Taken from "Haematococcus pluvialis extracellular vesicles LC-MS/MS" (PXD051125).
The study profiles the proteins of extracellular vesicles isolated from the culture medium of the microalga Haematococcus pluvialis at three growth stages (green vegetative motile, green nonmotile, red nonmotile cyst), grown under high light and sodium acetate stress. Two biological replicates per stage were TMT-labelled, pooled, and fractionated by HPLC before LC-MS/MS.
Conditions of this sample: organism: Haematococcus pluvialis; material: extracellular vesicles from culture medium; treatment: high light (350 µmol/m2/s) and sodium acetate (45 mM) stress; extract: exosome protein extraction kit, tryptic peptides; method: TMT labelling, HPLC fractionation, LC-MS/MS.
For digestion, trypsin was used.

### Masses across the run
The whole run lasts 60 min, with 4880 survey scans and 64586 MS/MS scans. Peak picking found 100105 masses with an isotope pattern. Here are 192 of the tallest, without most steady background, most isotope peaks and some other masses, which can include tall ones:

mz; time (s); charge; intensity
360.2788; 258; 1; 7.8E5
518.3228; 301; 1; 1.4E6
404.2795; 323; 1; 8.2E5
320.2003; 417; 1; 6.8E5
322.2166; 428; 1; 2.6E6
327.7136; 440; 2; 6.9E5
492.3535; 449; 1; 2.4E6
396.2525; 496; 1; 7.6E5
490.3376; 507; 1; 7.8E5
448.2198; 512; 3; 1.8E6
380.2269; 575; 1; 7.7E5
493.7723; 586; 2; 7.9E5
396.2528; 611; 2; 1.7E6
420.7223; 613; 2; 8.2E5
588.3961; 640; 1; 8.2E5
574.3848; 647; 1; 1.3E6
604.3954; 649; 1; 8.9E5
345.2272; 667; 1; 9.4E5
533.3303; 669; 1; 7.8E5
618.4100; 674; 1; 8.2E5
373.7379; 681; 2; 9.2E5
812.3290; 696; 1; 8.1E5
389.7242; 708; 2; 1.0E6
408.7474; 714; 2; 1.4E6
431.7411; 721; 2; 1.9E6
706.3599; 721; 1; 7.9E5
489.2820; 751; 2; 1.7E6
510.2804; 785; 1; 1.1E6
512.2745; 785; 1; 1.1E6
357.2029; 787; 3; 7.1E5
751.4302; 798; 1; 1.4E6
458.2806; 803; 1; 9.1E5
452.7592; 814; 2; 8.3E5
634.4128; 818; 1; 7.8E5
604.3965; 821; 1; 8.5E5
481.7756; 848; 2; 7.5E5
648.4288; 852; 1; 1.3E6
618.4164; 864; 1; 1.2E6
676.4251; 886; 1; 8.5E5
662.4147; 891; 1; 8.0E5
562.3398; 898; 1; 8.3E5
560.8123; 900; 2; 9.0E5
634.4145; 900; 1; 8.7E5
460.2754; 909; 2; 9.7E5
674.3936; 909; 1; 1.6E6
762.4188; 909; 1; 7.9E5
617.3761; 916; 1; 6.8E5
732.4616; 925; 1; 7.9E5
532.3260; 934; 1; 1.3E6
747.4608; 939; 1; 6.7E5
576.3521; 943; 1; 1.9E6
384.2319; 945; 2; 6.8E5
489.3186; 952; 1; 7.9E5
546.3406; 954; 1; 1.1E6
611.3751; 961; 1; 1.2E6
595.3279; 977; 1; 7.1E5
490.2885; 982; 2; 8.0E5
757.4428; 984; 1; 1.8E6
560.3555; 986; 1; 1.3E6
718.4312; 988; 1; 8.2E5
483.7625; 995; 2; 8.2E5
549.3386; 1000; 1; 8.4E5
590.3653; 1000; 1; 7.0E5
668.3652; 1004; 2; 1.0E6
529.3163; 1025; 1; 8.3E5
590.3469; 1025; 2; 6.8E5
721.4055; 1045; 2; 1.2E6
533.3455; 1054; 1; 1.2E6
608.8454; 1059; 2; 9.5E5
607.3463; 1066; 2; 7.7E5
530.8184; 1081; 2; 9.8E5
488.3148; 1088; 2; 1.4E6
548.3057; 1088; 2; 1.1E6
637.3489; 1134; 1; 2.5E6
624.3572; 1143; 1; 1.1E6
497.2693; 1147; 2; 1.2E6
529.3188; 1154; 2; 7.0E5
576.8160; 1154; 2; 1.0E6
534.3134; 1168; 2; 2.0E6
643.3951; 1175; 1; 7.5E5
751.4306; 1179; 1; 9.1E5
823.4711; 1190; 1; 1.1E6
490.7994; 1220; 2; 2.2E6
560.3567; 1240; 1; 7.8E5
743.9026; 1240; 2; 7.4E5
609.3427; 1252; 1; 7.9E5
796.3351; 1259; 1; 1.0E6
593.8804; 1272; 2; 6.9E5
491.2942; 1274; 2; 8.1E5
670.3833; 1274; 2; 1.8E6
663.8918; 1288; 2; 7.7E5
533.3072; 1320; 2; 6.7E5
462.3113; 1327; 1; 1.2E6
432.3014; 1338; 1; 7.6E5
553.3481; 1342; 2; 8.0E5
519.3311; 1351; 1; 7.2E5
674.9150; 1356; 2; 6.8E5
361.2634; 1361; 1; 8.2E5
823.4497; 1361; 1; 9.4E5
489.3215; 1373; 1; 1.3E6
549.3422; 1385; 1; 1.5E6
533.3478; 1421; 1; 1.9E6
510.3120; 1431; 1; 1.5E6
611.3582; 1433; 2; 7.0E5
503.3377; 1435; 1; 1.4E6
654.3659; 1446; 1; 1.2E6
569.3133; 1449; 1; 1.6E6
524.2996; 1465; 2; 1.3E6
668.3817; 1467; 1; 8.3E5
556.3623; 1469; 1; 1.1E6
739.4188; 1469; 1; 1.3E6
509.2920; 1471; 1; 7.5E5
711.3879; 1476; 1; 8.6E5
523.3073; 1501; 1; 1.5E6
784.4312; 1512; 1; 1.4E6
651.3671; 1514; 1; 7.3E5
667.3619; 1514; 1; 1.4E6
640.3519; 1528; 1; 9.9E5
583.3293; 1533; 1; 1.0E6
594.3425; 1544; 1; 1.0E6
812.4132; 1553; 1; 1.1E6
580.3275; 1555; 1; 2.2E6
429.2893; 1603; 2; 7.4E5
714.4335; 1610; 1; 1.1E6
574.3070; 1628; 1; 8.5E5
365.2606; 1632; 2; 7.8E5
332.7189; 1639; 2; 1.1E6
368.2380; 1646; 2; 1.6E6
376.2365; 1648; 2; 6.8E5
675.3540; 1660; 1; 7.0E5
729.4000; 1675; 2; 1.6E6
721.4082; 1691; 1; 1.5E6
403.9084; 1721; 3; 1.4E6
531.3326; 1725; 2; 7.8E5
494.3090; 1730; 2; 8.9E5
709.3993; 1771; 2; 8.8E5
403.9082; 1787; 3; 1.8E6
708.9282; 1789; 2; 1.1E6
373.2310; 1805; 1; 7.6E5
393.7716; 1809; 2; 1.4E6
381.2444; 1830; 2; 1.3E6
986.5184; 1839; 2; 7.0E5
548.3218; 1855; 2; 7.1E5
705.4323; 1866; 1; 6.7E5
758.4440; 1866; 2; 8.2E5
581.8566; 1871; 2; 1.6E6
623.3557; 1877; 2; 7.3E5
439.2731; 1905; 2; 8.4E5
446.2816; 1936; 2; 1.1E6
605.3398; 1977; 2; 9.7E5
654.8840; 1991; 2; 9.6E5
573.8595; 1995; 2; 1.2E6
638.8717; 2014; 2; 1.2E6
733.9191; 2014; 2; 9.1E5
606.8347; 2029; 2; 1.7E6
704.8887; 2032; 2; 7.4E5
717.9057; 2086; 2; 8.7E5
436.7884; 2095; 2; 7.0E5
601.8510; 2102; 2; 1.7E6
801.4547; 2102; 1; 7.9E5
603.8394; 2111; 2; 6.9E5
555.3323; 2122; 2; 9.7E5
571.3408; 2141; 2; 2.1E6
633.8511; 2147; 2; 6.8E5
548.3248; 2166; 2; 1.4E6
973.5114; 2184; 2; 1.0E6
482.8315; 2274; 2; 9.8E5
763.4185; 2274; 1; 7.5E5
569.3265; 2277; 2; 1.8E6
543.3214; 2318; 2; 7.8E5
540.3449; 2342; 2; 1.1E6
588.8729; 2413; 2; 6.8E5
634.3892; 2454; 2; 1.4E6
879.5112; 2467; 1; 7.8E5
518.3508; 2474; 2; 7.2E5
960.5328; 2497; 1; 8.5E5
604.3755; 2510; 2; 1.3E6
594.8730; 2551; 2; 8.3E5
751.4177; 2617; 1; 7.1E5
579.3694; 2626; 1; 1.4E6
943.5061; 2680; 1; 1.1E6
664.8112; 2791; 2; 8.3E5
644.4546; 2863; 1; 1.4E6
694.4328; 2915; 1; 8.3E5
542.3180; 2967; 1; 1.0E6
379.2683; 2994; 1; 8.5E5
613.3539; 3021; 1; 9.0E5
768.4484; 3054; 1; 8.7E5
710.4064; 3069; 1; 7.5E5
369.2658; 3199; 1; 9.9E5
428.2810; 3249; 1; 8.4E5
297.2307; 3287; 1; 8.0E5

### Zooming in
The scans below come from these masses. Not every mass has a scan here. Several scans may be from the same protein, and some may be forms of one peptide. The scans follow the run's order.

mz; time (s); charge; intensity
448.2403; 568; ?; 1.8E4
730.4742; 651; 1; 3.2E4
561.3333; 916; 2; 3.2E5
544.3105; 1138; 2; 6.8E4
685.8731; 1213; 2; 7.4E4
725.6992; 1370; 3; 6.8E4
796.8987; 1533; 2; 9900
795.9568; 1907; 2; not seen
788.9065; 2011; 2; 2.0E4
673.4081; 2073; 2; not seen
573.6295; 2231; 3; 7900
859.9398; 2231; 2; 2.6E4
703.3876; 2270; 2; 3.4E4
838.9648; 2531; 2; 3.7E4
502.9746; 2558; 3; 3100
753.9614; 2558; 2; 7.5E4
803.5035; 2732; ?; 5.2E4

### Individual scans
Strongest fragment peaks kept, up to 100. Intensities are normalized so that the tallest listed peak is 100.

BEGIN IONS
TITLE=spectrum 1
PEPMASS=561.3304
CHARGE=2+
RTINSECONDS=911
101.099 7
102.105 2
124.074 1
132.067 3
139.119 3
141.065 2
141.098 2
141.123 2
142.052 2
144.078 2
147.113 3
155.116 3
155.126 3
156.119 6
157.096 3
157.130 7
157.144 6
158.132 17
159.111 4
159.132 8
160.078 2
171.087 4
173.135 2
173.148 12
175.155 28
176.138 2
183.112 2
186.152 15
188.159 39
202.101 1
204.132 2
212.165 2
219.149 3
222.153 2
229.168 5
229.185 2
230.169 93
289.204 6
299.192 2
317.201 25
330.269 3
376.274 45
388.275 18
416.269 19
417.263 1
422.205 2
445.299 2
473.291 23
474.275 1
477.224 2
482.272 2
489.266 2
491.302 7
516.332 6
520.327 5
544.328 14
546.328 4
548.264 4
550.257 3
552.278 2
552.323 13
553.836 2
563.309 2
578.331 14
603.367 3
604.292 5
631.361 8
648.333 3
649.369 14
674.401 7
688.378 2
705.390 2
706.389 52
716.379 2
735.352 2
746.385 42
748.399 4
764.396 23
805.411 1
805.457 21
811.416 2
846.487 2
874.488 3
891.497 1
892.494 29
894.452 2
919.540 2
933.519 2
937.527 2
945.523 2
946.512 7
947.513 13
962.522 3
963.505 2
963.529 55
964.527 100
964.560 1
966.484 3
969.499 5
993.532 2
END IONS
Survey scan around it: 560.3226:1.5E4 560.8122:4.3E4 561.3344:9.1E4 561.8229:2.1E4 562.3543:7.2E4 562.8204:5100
Candidates:
#1 [+229.1629]-SVGASDK[+229.1629] (99%)
Fragment matches:
| m/z | ion |
|---|---|
| 230.169 | cleaved tag |
| 289.204 | a1 |
| 317.201 | b1 |
| 376.274 | y1 |
| 388.275 | a2 |
| 416.269 | b2 |
| 445.299 | a3 |
| 473.291 | b3 |
| 474.275 | y2-NH3 |
| 491.302 | y2 |
| 516.332 | a4 |
| 544.328 | b4 |
| 552.323 | p-H2O++ |
| 578.331 | y3 |
| 603.367 | a5 |
| 631.361 | b5 |
| 649.369 | y4 |
| 688.378 | y5-H2O |
| 706.389 | y5 |
| 746.385 | b6 |
| 805.457 | y6 |

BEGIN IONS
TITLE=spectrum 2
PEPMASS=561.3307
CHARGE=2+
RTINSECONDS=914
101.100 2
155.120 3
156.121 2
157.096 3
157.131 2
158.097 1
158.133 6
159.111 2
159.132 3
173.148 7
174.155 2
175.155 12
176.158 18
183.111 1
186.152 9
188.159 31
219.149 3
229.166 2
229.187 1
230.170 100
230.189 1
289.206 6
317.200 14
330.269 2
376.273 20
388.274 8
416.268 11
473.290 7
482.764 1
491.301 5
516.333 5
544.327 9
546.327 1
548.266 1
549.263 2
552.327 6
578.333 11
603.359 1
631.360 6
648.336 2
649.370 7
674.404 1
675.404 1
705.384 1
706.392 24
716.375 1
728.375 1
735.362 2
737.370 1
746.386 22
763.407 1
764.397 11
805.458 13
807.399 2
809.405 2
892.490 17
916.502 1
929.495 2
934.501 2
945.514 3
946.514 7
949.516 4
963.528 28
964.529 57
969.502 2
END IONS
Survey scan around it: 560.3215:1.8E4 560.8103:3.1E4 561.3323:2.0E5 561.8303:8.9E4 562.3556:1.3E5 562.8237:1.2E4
The same precursor as scan 1 and at about the same time. The peaks in common include that scan's b5, b6, y1, y2, y3, y4, y5 and y6.
Candidates:
#1 [+229.1629]-SVGASDK[+229.1629] (99%)
Fragment matches:
| m/z | ion |
|---|---|
| 230.170 | cleaved tag |
| 289.206 | a1 |
| 317.200 | b1 |
| 376.273 | y1 |
| 388.274 | a2 |
| 416.268 | b2 |
| 473.290 | b3 |
| 491.301 | y2 |
| 516.333 | a4 |
| 544.327 | b4 |
| 552.327 | p-H2O++ |
| 578.333 | y3 |
| 603.359 | a5 |
| 631.360 | b5 |
| 649.370 | y4 |
| 706.392 | y5 |
| 728.375 | b6-H2O |
| 746.386 | b6 |
| 805.458 | y6 |

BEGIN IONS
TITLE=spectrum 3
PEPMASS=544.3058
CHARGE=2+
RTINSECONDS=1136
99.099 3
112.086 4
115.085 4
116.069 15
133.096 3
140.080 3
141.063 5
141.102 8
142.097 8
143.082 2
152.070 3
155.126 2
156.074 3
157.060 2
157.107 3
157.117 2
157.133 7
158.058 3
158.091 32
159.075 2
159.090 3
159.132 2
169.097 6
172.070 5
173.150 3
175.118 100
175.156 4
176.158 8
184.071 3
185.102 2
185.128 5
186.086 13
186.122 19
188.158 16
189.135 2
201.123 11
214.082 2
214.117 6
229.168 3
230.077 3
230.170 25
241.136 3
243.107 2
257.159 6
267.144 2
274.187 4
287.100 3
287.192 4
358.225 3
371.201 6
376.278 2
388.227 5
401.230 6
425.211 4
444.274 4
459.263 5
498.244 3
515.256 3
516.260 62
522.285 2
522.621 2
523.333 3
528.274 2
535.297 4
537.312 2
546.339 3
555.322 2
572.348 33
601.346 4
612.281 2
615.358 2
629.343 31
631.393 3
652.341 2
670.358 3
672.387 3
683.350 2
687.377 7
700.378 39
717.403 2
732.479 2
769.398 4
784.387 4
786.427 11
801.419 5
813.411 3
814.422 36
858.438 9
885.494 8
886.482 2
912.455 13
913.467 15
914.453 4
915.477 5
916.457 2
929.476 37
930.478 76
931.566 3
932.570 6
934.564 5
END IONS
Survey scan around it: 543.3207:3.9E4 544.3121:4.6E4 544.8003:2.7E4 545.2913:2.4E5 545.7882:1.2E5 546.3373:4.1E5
Candidates:
#1 [+229.1629]-GNDLANVR (99%)
Fragment matches:
| m/z | ion |
|---|---|
| 112.086 | imm. R-NH3 |
| 157.107 | y1-H2O |
| 157.133 | LA-CO internal |
| 158.091 | y1-NH3 |
| 175.118 | y1 |
| 185.128 | LA internal |
| 186.086 | AN internal |
| 186.122 | NV-CO internal |
| 214.117 | NV internal |
| 230.077 | ND internal |
| 230.170 | cleaved tag |
| 257.159 | y2-NH3 |
| 274.187 | y2 |
| 287.192 | b1 |
| 371.201 | y3-NH3 |
| 388.227 | y3 |
| 401.230 | b2 |
| 459.263 | y4 |
| 498.244 | b3-H2O |
| 516.260 | b3 |
| 535.297 | p-H2O++ |
| 555.322 | y5-NH3 |
| 572.348 | y5 |
| 601.346 | a4 |
| 629.343 | b4 |
| 670.358 | y6-NH3 |
| 672.387 | a5 |
| 683.350 | b5-NH3 |
| 687.377 | y6 |
| 700.378 | b5 |
| 784.387 | y7-NH3 |
| 786.427 | a6 |
| 801.419 | y7 |
| 814.422 | b6 |

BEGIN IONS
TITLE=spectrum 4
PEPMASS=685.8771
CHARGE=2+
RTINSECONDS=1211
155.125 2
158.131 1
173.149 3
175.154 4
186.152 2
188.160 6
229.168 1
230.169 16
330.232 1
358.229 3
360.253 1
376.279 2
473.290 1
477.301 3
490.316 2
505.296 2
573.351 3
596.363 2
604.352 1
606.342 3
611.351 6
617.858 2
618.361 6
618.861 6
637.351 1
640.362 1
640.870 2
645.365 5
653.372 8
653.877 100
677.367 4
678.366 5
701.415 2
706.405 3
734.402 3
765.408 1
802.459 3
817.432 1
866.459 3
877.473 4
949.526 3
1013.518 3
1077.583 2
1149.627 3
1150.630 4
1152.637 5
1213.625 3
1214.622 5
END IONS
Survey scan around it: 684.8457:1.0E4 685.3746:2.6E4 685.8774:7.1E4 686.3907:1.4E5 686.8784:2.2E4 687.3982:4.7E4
Candidates:
#1 [+229.1629]-QFTQM[+15.9949]NK[+229.1629] (90%)
Fragment matches:
| m/z | ion |
|---|---|
| 230.169 | cleaved tag |
| 330.232 | a1 |
| 358.229 | b1 |
| 376.279 | y1 |
| 473.290 | y2-NH3 |
| 477.301 | a2 |
| 490.316 | y2 |
| 505.296 | b2 |
| 573.351 | y3-CH4SO |
| 606.342 | b3 |
| 637.351 | y3 |
| 653.877 | p-CH4SO++ |
| 677.367 | p-NH3++ |
| 701.415 | y4-CH4SO |
| 706.405 | a4 |
| 734.402 | b4 |
| 765.408 | y4 |
| 802.459 | y5-CH4SO |
| 817.432 | b5-CH4SO |
| 866.459 | y5 |
| 949.526 | y6-CH4SO |
| 1013.518 | y6 |

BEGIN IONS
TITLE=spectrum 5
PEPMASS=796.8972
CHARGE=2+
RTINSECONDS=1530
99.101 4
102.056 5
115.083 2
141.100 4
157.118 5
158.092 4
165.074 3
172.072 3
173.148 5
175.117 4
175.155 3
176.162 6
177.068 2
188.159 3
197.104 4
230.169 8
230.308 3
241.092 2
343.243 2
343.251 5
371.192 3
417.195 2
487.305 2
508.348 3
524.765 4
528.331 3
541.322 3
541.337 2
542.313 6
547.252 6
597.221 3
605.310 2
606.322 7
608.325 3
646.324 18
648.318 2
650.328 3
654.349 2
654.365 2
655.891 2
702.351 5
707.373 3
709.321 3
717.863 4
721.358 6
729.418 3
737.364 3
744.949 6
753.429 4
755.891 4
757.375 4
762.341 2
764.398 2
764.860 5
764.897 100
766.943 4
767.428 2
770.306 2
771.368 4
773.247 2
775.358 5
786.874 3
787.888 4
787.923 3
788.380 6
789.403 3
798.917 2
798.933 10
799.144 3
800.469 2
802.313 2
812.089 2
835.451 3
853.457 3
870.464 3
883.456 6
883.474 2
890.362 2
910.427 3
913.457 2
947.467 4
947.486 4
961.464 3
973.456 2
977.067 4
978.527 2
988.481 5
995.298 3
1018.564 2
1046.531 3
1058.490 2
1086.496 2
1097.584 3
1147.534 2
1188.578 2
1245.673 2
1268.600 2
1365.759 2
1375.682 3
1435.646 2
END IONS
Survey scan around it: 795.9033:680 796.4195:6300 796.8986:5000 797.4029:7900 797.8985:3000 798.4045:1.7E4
Candidates:
#1 [+229.1629]-IM[+15.9949]DNIDVNGNSR (90%)
Fragment matches:
| m/z | ion |
|---|---|
| 158.092 | y1-NH3 |
| 175.117 | y1 |
| 230.169 | cleaved tag |
| 343.251 | b1 |
| 547.252 | y5 |
| 605.310 | b3 |
| 646.324 | y6 |
| 764.897 | p-CH4SO++ |
| 787.888 | p-H2O++ |
| 788.380 | p-NH3++ |
| 947.467 | b6 |
| 988.481 | y9 |
| 1046.531 | b7 |

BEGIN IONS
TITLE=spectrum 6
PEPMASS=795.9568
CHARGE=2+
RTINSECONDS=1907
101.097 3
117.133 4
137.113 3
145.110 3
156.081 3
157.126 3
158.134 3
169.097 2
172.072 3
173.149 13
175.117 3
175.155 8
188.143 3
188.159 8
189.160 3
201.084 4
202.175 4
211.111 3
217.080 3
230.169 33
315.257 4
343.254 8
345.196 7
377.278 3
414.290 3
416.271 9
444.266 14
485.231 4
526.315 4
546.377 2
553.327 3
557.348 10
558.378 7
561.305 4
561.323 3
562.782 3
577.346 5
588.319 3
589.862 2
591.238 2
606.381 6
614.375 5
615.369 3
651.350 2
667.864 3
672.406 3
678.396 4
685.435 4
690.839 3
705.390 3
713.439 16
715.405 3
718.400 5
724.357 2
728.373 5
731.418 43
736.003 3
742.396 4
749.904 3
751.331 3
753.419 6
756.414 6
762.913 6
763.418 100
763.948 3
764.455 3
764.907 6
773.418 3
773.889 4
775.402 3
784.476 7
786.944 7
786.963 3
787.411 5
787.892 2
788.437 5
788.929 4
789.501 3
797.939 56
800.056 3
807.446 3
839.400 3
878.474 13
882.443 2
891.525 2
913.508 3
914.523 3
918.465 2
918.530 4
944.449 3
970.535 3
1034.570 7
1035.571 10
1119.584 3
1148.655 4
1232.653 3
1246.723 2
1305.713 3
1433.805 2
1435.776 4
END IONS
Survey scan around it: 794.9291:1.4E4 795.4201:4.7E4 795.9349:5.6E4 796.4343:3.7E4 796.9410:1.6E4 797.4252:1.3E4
Candidates:
#1 [+229.1629]-DVIGVAETGSGK[+229.1629] (99%)
Fragment matches:
| m/z | ion |
|---|---|
| 230.169 | cleaved tag |
| 345.196 | b1 |
| 416.271 | a2 |
| 444.266 | b2 |
| 557.348 | b3 |
| 577.346 | y4 |
| 614.375 | b4 |
| 678.396 | y5 |
| 713.439 | b5 |
| 784.476 | b6 |
| 786.963 | p-H2O++ |
| 807.446 | y6 |
| 878.474 | y7 |
| 913.508 | b7 |
| 1034.570 | y9 |
| 1246.723 | y11 |

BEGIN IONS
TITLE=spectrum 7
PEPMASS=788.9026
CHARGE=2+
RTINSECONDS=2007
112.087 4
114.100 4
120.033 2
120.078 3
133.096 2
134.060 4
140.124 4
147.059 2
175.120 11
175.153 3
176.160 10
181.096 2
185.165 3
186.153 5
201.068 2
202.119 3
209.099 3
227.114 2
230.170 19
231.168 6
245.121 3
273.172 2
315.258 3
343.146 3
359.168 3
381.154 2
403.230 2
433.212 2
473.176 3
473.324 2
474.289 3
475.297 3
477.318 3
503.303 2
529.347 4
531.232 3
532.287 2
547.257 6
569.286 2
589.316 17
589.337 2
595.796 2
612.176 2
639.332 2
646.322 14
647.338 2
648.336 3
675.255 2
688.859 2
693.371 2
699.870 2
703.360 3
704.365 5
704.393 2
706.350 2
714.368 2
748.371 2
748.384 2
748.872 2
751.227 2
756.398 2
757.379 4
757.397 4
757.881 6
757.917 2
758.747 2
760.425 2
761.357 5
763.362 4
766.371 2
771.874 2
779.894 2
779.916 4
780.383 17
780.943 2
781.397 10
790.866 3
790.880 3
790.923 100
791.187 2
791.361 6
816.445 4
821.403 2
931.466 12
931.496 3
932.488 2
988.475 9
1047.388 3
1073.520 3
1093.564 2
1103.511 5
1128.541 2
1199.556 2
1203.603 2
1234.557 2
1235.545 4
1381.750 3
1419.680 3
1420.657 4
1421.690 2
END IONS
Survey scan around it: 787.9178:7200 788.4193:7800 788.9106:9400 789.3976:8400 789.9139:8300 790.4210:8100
Relative to scan 5, this peptide measures about 15.99 Da lighter. Recurring here: that scan's y1, y5, y6 and y9. Moved by the same mass: scan 5's b3 to 589.316, b6 to 931.466.
Candidates:
#1 [+229.1629]-IMDNIDVNGNSR (99%)
Fragment matches:
| m/z | ion |
|---|---|
| 112.087 | imm. R-NH3 |
| 175.120 | y1 |
| 230.170 | cleaved tag |
| 245.121 | y2-NH3 |
| 315.258 | a1 |
| 359.168 | y3-NH3 |
| 433.212 | y4 |
| 474.289 | b2 |
| 547.257 | y5 |
| 589.316 | b3 |
| 646.322 | y6 |
| 703.360 | b4 |
| 761.357 | y7 |
| 779.894 | p-H2O++ |
| 780.383 | p-NH3++ |
| 816.445 | b5 |
| 931.466 | b6 |
| 988.475 | y9 |
| 1103.511 | y10 |
| 1234.557 | y11 |

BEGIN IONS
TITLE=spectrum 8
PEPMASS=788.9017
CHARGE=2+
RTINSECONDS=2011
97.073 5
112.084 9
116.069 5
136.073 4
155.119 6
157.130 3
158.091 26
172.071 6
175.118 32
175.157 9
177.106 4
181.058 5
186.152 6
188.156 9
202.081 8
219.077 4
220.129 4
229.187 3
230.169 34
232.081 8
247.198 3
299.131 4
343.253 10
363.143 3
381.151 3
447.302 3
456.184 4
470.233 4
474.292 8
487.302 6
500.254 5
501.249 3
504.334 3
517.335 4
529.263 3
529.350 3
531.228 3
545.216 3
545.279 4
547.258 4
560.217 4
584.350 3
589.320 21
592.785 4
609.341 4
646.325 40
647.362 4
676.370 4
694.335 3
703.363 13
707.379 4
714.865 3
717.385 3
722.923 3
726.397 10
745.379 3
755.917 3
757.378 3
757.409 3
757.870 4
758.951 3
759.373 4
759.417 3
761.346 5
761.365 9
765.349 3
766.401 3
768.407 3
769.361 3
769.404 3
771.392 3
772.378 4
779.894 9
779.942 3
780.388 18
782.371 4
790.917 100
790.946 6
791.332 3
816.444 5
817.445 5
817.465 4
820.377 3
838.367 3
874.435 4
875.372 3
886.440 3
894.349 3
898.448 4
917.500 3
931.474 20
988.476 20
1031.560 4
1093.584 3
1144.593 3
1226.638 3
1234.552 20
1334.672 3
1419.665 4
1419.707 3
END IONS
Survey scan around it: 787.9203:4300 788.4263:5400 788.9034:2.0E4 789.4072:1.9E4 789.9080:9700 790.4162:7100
Same precursor as scan 7 and at about the same time. The peaks in common include that scan's b5, b6, y1, y5, y6, y7, y9 and y11.
Candidates:
#1 [+229.1629]-IMDNIDVNGNSR (99%)
Fragment matches:
| m/z | ion |
|---|---|
| 158.091 | y1-NH3 |
| 175.118 | y1 |
| 230.169 | cleaved tag |
| 343.253 | b1 |
| 474.292 | b2 |
| 547.258 | y5 |
| 589.320 | b3 |
| 646.325 | y6 |
| 703.363 | b4 |
| 761.346 | y7 |
| 779.894 | p-H2O++ |
| 780.388 | p-NH3++ |
| 816.444 | b5 |
| 874.435 | y8 |
| 931.474 | b6 |
| 988.476 | y9 |
| 1144.593 | b8 |
| 1234.552 | y11 |

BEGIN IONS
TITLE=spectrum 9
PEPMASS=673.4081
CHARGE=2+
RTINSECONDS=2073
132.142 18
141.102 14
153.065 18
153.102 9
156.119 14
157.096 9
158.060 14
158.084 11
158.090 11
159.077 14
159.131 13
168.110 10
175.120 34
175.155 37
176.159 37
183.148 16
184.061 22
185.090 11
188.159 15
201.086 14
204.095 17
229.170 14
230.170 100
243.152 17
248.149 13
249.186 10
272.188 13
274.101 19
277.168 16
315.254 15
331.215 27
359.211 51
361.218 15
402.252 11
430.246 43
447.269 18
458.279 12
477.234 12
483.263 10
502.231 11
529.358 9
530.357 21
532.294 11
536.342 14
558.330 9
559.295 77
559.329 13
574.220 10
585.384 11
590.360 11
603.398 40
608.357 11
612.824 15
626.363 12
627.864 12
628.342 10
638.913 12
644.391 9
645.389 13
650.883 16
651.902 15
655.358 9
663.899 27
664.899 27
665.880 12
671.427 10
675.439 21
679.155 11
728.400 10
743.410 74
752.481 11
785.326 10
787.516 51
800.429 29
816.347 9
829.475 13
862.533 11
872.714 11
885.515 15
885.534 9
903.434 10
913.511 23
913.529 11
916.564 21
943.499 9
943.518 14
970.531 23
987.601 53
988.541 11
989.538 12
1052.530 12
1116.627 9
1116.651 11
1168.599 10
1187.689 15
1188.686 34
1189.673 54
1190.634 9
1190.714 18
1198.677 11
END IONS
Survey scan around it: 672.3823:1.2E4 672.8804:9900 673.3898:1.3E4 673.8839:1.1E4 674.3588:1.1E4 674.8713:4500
Candidates:
#1 [+229.1629]-EAELAGLGK[+229.1629] (99%)
Fragment matches:
| m/z | ion |
|---|---|
| 230.170 | cleaved tag |
| 331.215 | a1 |
| 359.211 | b1 |
| 402.252 | a2 |
| 430.246 | b2 |
| 529.358 | y3-NH3 |
| 559.295 | b3 |
| 585.384 | y4-H2O |
| 603.398 | y4 |
| 664.899 | p-NH3++ |
| 743.410 | b5 |
| 787.516 | y6 |
| 800.429 | b6 |
| 885.515 | a7 |
| 913.511 | b7 |
| 916.564 | y7 |
| 970.531 | b8 |
| 987.601 | y8 |

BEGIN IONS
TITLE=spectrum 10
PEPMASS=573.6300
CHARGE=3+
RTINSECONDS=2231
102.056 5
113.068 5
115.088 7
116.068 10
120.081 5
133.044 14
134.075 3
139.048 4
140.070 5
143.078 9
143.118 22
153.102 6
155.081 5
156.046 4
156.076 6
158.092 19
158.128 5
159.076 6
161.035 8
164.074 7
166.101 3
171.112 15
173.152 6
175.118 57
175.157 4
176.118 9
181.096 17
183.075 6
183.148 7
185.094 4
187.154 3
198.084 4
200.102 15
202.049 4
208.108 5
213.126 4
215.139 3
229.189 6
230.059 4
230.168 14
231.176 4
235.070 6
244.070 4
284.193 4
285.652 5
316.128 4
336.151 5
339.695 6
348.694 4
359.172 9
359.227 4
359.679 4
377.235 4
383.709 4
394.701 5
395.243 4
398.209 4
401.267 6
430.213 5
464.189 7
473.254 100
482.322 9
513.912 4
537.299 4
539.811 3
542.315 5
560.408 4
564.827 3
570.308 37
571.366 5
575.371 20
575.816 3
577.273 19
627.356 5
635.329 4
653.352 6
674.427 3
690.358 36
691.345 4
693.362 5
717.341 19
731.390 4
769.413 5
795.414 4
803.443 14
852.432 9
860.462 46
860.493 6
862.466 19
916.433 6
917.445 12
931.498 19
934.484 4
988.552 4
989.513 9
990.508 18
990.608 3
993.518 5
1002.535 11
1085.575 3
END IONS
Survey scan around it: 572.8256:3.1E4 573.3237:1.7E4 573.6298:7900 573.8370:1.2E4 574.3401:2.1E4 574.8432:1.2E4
Candidates:
#1 [+229.1629]-GADPM[+15.9949]AAGLLIEC[+57.0215]R (99%)
Fragment matches:
| m/z | ion |
|---|---|
| 102.056 | imm. E |
| 143.118 | GL-CO internal |
| 158.092 | y1-NH3 |
| 171.112 | GL internal |
| 175.118 | y1 |
| 200.102 | AAG internal |
| 230.168 | cleaved tag |
| 284.193 | GLL internal |
| 464.189 | y3 |
| 473.254 | b3 |
| 570.308 | b4 |
| 577.273 | y4 |
| 690.358 | y5 |
| 717.341 | b5 |
| 795.414 | b7-CH4SO |
| 803.443 | y6 |
| 852.432 | b8-CH4SO |
| 860.462 | y7 |
| 916.433 | b8 |
| 931.498 | y8 |
| 1002.535 | y9 |
| 1085.575 | y10-CH4SO |

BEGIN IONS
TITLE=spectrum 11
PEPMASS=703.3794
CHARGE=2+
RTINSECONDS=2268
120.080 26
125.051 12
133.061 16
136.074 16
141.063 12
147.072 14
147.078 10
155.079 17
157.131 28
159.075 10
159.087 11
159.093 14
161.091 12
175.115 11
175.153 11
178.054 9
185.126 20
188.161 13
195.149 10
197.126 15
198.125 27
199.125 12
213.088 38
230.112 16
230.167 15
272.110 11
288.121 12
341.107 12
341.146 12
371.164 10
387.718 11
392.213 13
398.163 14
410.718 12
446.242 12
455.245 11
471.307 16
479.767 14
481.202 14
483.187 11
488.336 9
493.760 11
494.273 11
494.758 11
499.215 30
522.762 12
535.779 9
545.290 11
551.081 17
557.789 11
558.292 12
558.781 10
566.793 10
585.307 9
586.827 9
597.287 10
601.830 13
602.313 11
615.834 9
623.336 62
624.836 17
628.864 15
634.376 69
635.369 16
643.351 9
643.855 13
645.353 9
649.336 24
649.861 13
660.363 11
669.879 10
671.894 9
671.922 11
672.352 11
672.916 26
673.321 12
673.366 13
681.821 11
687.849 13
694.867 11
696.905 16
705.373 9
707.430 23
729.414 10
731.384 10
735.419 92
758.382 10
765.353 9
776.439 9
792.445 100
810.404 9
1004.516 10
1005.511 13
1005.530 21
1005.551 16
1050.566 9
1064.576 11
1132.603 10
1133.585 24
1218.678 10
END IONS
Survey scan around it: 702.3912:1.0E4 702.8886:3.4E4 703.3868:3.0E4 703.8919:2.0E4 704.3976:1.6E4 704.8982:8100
Candidates:
#1 [+229.1629]-VAAYTGPDQLAA (99%)
Fragment matches:
| m/z | ion |
|---|---|
| 136.074 | imm. Y |
| 161.091 | y2 |
| 230.167 | cleaved tag |
| 341.146 | PDQ internal |
| 398.163 | GPDQ internal |
| 471.307 | b3 |
| 597.287 | y6-NH3 |
| 634.376 | b4 |
| 694.867 | p-NH3++ |
| 707.430 | a5 |
| 735.419 | b5 |
| 792.445 | b6 |
| 1004.516 | b8 |
| 1005.511 | b8 13C |
| 1132.603 | b9 |

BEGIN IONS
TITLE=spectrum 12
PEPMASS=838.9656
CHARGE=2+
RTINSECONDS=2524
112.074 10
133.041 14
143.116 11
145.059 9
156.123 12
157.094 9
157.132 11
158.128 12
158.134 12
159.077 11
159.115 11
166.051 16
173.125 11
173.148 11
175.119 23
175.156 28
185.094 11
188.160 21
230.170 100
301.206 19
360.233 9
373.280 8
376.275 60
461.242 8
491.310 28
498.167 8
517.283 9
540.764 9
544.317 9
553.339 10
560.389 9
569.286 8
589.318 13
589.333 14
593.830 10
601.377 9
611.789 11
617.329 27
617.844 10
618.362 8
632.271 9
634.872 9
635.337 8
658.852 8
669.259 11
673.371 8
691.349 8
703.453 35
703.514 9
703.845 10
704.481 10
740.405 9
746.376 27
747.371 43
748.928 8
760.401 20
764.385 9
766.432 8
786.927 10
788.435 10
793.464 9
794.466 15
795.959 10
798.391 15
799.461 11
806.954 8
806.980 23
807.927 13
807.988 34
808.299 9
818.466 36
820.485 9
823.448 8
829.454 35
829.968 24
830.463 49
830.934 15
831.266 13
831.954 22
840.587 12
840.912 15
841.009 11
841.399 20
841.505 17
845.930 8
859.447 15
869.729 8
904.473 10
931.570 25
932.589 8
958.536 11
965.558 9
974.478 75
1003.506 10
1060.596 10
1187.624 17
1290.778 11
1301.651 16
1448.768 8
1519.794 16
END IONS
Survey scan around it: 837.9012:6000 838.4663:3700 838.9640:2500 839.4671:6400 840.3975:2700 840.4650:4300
Candidates:
#1 [+229.1629]-AC[+57.0215]GVELDLVDK[+229.1629] (99%)
Fragment matches:
| m/z | ion |
|---|---|
| 133.041 | imm. C(cam) |
| 230.170 | cleaved tag |
| 301.206 | b1 |
| 376.275 | y1 |
| 461.242 | b2 |
| 491.310 | y2 |
| 589.333 | a4 |
| 617.329 | b4 |
| 703.453 | y4 |
| 746.376 | b5 |
| 818.466 | y5 |
| 829.968 | p-H2O++ |
| 830.463 | p-NH3++ |
| 859.447 | b6 |
| 931.570 | y6 |
| 974.478 | b7 |
| 1060.596 | y7 |
| 1301.651 | b10 |

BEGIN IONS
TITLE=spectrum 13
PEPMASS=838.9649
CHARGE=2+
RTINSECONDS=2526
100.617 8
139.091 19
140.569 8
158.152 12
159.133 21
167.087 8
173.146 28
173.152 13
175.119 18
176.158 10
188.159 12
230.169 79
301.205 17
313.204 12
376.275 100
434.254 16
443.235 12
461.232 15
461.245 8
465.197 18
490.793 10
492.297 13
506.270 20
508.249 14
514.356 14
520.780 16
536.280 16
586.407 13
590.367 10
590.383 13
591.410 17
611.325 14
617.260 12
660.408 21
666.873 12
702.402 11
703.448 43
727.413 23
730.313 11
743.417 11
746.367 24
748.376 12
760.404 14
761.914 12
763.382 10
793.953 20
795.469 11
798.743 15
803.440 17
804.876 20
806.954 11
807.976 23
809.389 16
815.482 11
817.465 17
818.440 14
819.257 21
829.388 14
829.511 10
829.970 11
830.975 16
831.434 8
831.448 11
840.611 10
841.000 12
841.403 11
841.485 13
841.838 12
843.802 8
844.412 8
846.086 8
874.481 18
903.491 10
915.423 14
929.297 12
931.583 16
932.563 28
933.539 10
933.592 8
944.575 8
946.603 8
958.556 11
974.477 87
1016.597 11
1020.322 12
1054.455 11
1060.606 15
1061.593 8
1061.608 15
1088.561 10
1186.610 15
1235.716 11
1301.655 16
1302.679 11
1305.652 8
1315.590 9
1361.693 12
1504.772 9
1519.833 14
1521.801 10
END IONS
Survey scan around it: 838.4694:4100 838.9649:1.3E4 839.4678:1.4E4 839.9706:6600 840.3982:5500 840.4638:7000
Same precursor as scan 12 and at about the same time. Shared peaks include scan 12's b1, b2, b5, b7, b10, y1, y4 and y7.
Candidates:
#1 [+229.1629]-AC[+57.0215]GVELDLVDK[+229.1629] (99%)
Fragment matches:
| m/z | ion |
|---|---|
| 230.169 | cleaved tag |
| 301.205 | b1 |
| 376.275 | y1 |
| 461.232 | b2 |
| 590.367 | y3 |
| 703.448 | y4 |
| 746.367 | b5 |
| 829.970 | p-H2O++ |
| 974.477 | b7 |
| 1060.606 | y7 |
| 1061.608 | y7 13C |
| 1301.655 | b10 |

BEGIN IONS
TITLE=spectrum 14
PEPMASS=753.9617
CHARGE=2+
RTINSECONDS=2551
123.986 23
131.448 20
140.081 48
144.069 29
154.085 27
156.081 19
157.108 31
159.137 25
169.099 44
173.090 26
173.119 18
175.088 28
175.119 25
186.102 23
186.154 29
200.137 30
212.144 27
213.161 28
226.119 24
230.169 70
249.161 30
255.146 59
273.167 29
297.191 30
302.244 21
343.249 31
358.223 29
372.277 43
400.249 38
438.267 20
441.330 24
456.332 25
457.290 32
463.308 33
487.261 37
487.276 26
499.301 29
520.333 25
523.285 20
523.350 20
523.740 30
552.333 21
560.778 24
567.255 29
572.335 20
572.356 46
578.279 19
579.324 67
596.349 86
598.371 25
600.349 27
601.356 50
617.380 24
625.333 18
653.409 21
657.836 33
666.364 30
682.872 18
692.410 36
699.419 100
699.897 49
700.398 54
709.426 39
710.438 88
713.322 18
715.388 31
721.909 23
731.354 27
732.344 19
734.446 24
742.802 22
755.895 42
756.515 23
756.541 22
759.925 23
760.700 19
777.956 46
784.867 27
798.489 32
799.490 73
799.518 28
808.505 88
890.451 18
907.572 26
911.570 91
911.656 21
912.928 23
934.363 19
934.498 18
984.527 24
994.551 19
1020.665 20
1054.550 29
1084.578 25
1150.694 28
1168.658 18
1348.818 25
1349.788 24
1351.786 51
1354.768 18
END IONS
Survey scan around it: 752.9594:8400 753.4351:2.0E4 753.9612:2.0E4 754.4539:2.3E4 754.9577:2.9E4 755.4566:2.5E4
Candidates:
#1 [+229.1629]-GAELVVIPAGVPR (99%)
Fragment matches:
| m/z | ion |
|---|---|
| 157.108 | y1-H2O |
| 175.119 | y1 |
| 226.119 | PAG internal |
| 230.169 | cleaved tag |
| 255.146 | y2-NH3 |
| 358.223 | b2 |
| 487.276 | b3 |
| 499.301 | y5 |
| 572.356 | a4 |
| 579.324 | y6-NH3 |
| 596.349 | y6 |
| 600.349 | b4 |
| 692.410 | y7-NH3 |
| 699.419 | b5 |
| 709.426 | y7 |
| 798.489 | b6 |
| 808.505 | y8 |
| 907.572 | y9 |
| 911.570 | b7 |
| 1020.665 | y10 |

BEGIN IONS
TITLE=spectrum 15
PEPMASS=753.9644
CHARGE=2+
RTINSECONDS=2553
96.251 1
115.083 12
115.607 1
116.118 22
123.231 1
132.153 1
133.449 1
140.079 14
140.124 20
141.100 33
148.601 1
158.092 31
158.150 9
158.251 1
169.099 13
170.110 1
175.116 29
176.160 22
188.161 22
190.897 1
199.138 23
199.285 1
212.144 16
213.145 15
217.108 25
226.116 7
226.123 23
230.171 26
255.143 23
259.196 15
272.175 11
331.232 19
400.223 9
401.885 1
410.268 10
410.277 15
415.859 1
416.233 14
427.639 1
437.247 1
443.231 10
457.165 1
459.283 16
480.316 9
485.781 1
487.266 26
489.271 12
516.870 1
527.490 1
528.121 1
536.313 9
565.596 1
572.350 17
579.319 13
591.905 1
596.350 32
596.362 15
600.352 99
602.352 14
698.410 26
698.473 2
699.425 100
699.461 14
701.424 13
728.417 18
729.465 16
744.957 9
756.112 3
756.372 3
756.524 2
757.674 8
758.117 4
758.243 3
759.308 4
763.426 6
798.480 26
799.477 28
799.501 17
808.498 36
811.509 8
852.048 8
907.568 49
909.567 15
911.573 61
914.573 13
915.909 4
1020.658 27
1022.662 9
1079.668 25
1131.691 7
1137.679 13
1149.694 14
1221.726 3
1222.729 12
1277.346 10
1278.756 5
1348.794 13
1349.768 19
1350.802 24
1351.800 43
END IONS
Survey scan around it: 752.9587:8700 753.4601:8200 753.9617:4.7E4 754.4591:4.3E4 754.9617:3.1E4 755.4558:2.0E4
The same precursor as scan 14 and at about the same time. Recurring here: scan 14's b5, b6, b7, y1, y6, y8, y9 and y10.
Candidates:
#1 [+229.1629]-GAELVVIPAGVPR (99%)
Fragment matches:
| m/z | ion |
|---|---|
| 158.092 | y1-NH3 |
| 175.116 | y1 |
| 226.116 | PAG internal |
| 230.171 | cleaved tag |
| 255.143 | y2-NH3 |
| 259.196 | a1 |
| 272.175 | y2 |
| 459.283 | a3 |
| 487.266 | b3 |
| 579.319 | y6-NH3 |
| 596.350 | y6 |
| 600.352 | b4 |
| 602.352 | y12-NH3++ |
| 699.425 | b5 |
| 744.957 | p-H2O++ |
| 798.480 | b6 |
| 808.498 | y8 |
| 907.568 | y9 |
| 911.573 | b7 |
| 1020.658 | y10 |
| 1079.668 | b9 |
| 1131.691 | y11-H2O |
| 1149.694 | y11 |

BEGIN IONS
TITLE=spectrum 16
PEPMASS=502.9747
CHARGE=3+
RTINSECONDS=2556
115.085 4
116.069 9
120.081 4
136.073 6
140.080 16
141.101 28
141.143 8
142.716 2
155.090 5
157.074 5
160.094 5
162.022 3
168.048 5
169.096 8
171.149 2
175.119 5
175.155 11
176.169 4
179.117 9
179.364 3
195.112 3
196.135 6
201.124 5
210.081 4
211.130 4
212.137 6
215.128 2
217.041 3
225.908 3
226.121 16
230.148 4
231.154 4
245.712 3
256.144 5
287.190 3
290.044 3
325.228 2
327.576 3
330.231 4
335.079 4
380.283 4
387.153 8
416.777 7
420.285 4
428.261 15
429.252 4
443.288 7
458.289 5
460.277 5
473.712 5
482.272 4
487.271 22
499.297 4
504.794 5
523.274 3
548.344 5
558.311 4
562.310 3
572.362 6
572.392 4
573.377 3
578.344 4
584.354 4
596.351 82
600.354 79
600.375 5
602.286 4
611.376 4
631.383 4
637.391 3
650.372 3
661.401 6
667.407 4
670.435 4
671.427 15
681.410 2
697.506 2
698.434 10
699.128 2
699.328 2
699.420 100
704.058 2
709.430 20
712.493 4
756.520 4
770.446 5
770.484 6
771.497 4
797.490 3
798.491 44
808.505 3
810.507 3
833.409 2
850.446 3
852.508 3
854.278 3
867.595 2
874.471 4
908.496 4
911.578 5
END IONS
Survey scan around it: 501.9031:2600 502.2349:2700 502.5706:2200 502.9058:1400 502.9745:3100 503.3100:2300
Same neutral mass as scan 14, in a different charge state and at about the same time. The peaks in common include scan 14's b5, b6, b7, y1, y5, y6, y7 and y8.
Candidates:
#1 [+229.1629]-GAELVVIPAGVPR (99%)
Fragment matches:
| m/z | ion |
|---|---|
| 141.101 | PA-CO internal |
| 169.096 | PA internal |
| 175.119 | y1 |
| 287.190 | b1 |
| 330.231 | a2 |
| 428.261 | y4 |
| 482.272 | y5-NH3 |
| 487.271 | b3 |
| 499.297 | y5 |
| 572.362 | a4 |
| 596.351 | y6 |
| 600.354 | b4 |
| 671.427 | a5 |
| 681.410 | b5-H2O |
| 699.420 | b5 |
| 709.430 | y7 |
| 798.491 | b6 |
| 808.505 | y8 |
| 911.578 | b7 |

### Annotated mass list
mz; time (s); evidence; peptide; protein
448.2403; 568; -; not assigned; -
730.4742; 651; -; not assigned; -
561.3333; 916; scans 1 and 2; [+229.1629]-SVGASDK[+229.1629]; Glutaredoxin-dependent peroxiredoxin (A0A699YFH4)
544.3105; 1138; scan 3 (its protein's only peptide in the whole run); [+229.1629]-GNDLANVR; Heterogeneous nuclear ribonucleoprotein Q acidic domain-containing protein (A0A6A0A0L1) (rests on one peptide)
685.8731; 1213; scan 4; [+229.1629]-QFTQM[+15.9949]NK[+229.1629]; Calcium-dependent protein kinase (A0A699Z168)
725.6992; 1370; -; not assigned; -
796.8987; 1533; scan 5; [+229.1629]-IM[+15.9949]DNIDVNGNSR; Calcium-dependent protein kinase (A0A699Z168)
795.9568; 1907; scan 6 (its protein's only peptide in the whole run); [+229.1629]-DVIGVAETGSGK[+229.1629]; DEAD-box ATP-dependent RNA helicase 21 (A0A6A0A582) (rests on one peptide)
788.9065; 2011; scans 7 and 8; [+229.1629]-IMDNIDVNGNSR; Calcium-dependent protein kinase (A0A699Z168)
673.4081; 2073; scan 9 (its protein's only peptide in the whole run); [+229.1629]-EAELAGLGK[+229.1629]; Adenylosuccinate synthetase (A0A699Z4Y0) (rests on one peptide)
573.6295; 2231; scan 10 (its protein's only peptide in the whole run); [+229.1629]-GADPM[+15.9949]AAGLLIEC[+57.0215]R; D-lactate dehydrogenase (cytochrome) (A0A6A0AFJ1) (rests on one peptide)
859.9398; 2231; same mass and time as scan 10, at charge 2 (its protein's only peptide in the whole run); [+229.1629]-GADPM[+15.9949]AAGLLIEC[+57.0215]R; D-lactate dehydrogenase (cytochrome) (A0A6A0AFJ1) (rests on one peptide)
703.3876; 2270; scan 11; [+229.1629]-VAAYTGPDQLAA; malate dehydrogenase (A0A699ZBT6)
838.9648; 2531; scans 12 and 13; [+229.1629]-AC[+57.0215]GVELDLVDK[+229.1629]; Glutaredoxin-dependent peroxiredoxin (A0A699YFH4)
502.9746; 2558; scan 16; [+229.1629]-GAELVVIPAGVPR; malate dehydrogenase (A0A699ZBT6)
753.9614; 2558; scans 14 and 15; [+229.1629]-GAELVVIPAGVPR; malate dehydrogenase (A0A699ZBT6)
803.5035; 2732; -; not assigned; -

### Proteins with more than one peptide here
- Scans 1, 2, 12 and 13: 2 peptides of Glutaredoxin-dependent peroxiredoxin (HaLaN_01255, A0A699YFH4, Haematococcus lacustris). These scans cover residues 112-118 and 132-142 of its 187 residues.
- Scans 4, 5, 7 and 8: 2 peptides of Calcium-dependent protein kinase (HaLaN_12653, A0A699Z168, Haematococcus lacustris). These scans cover residues 209-215 and 275-286 of its 409 residues.
- Scans 11, 14, 15 and 16: 2 peptides of malate dehydrogenase (HaLaN_13211, A0A699ZBT6, Haematococcus lacustris). These scans cover residues 58-69 and 73-85 of its 155 residues.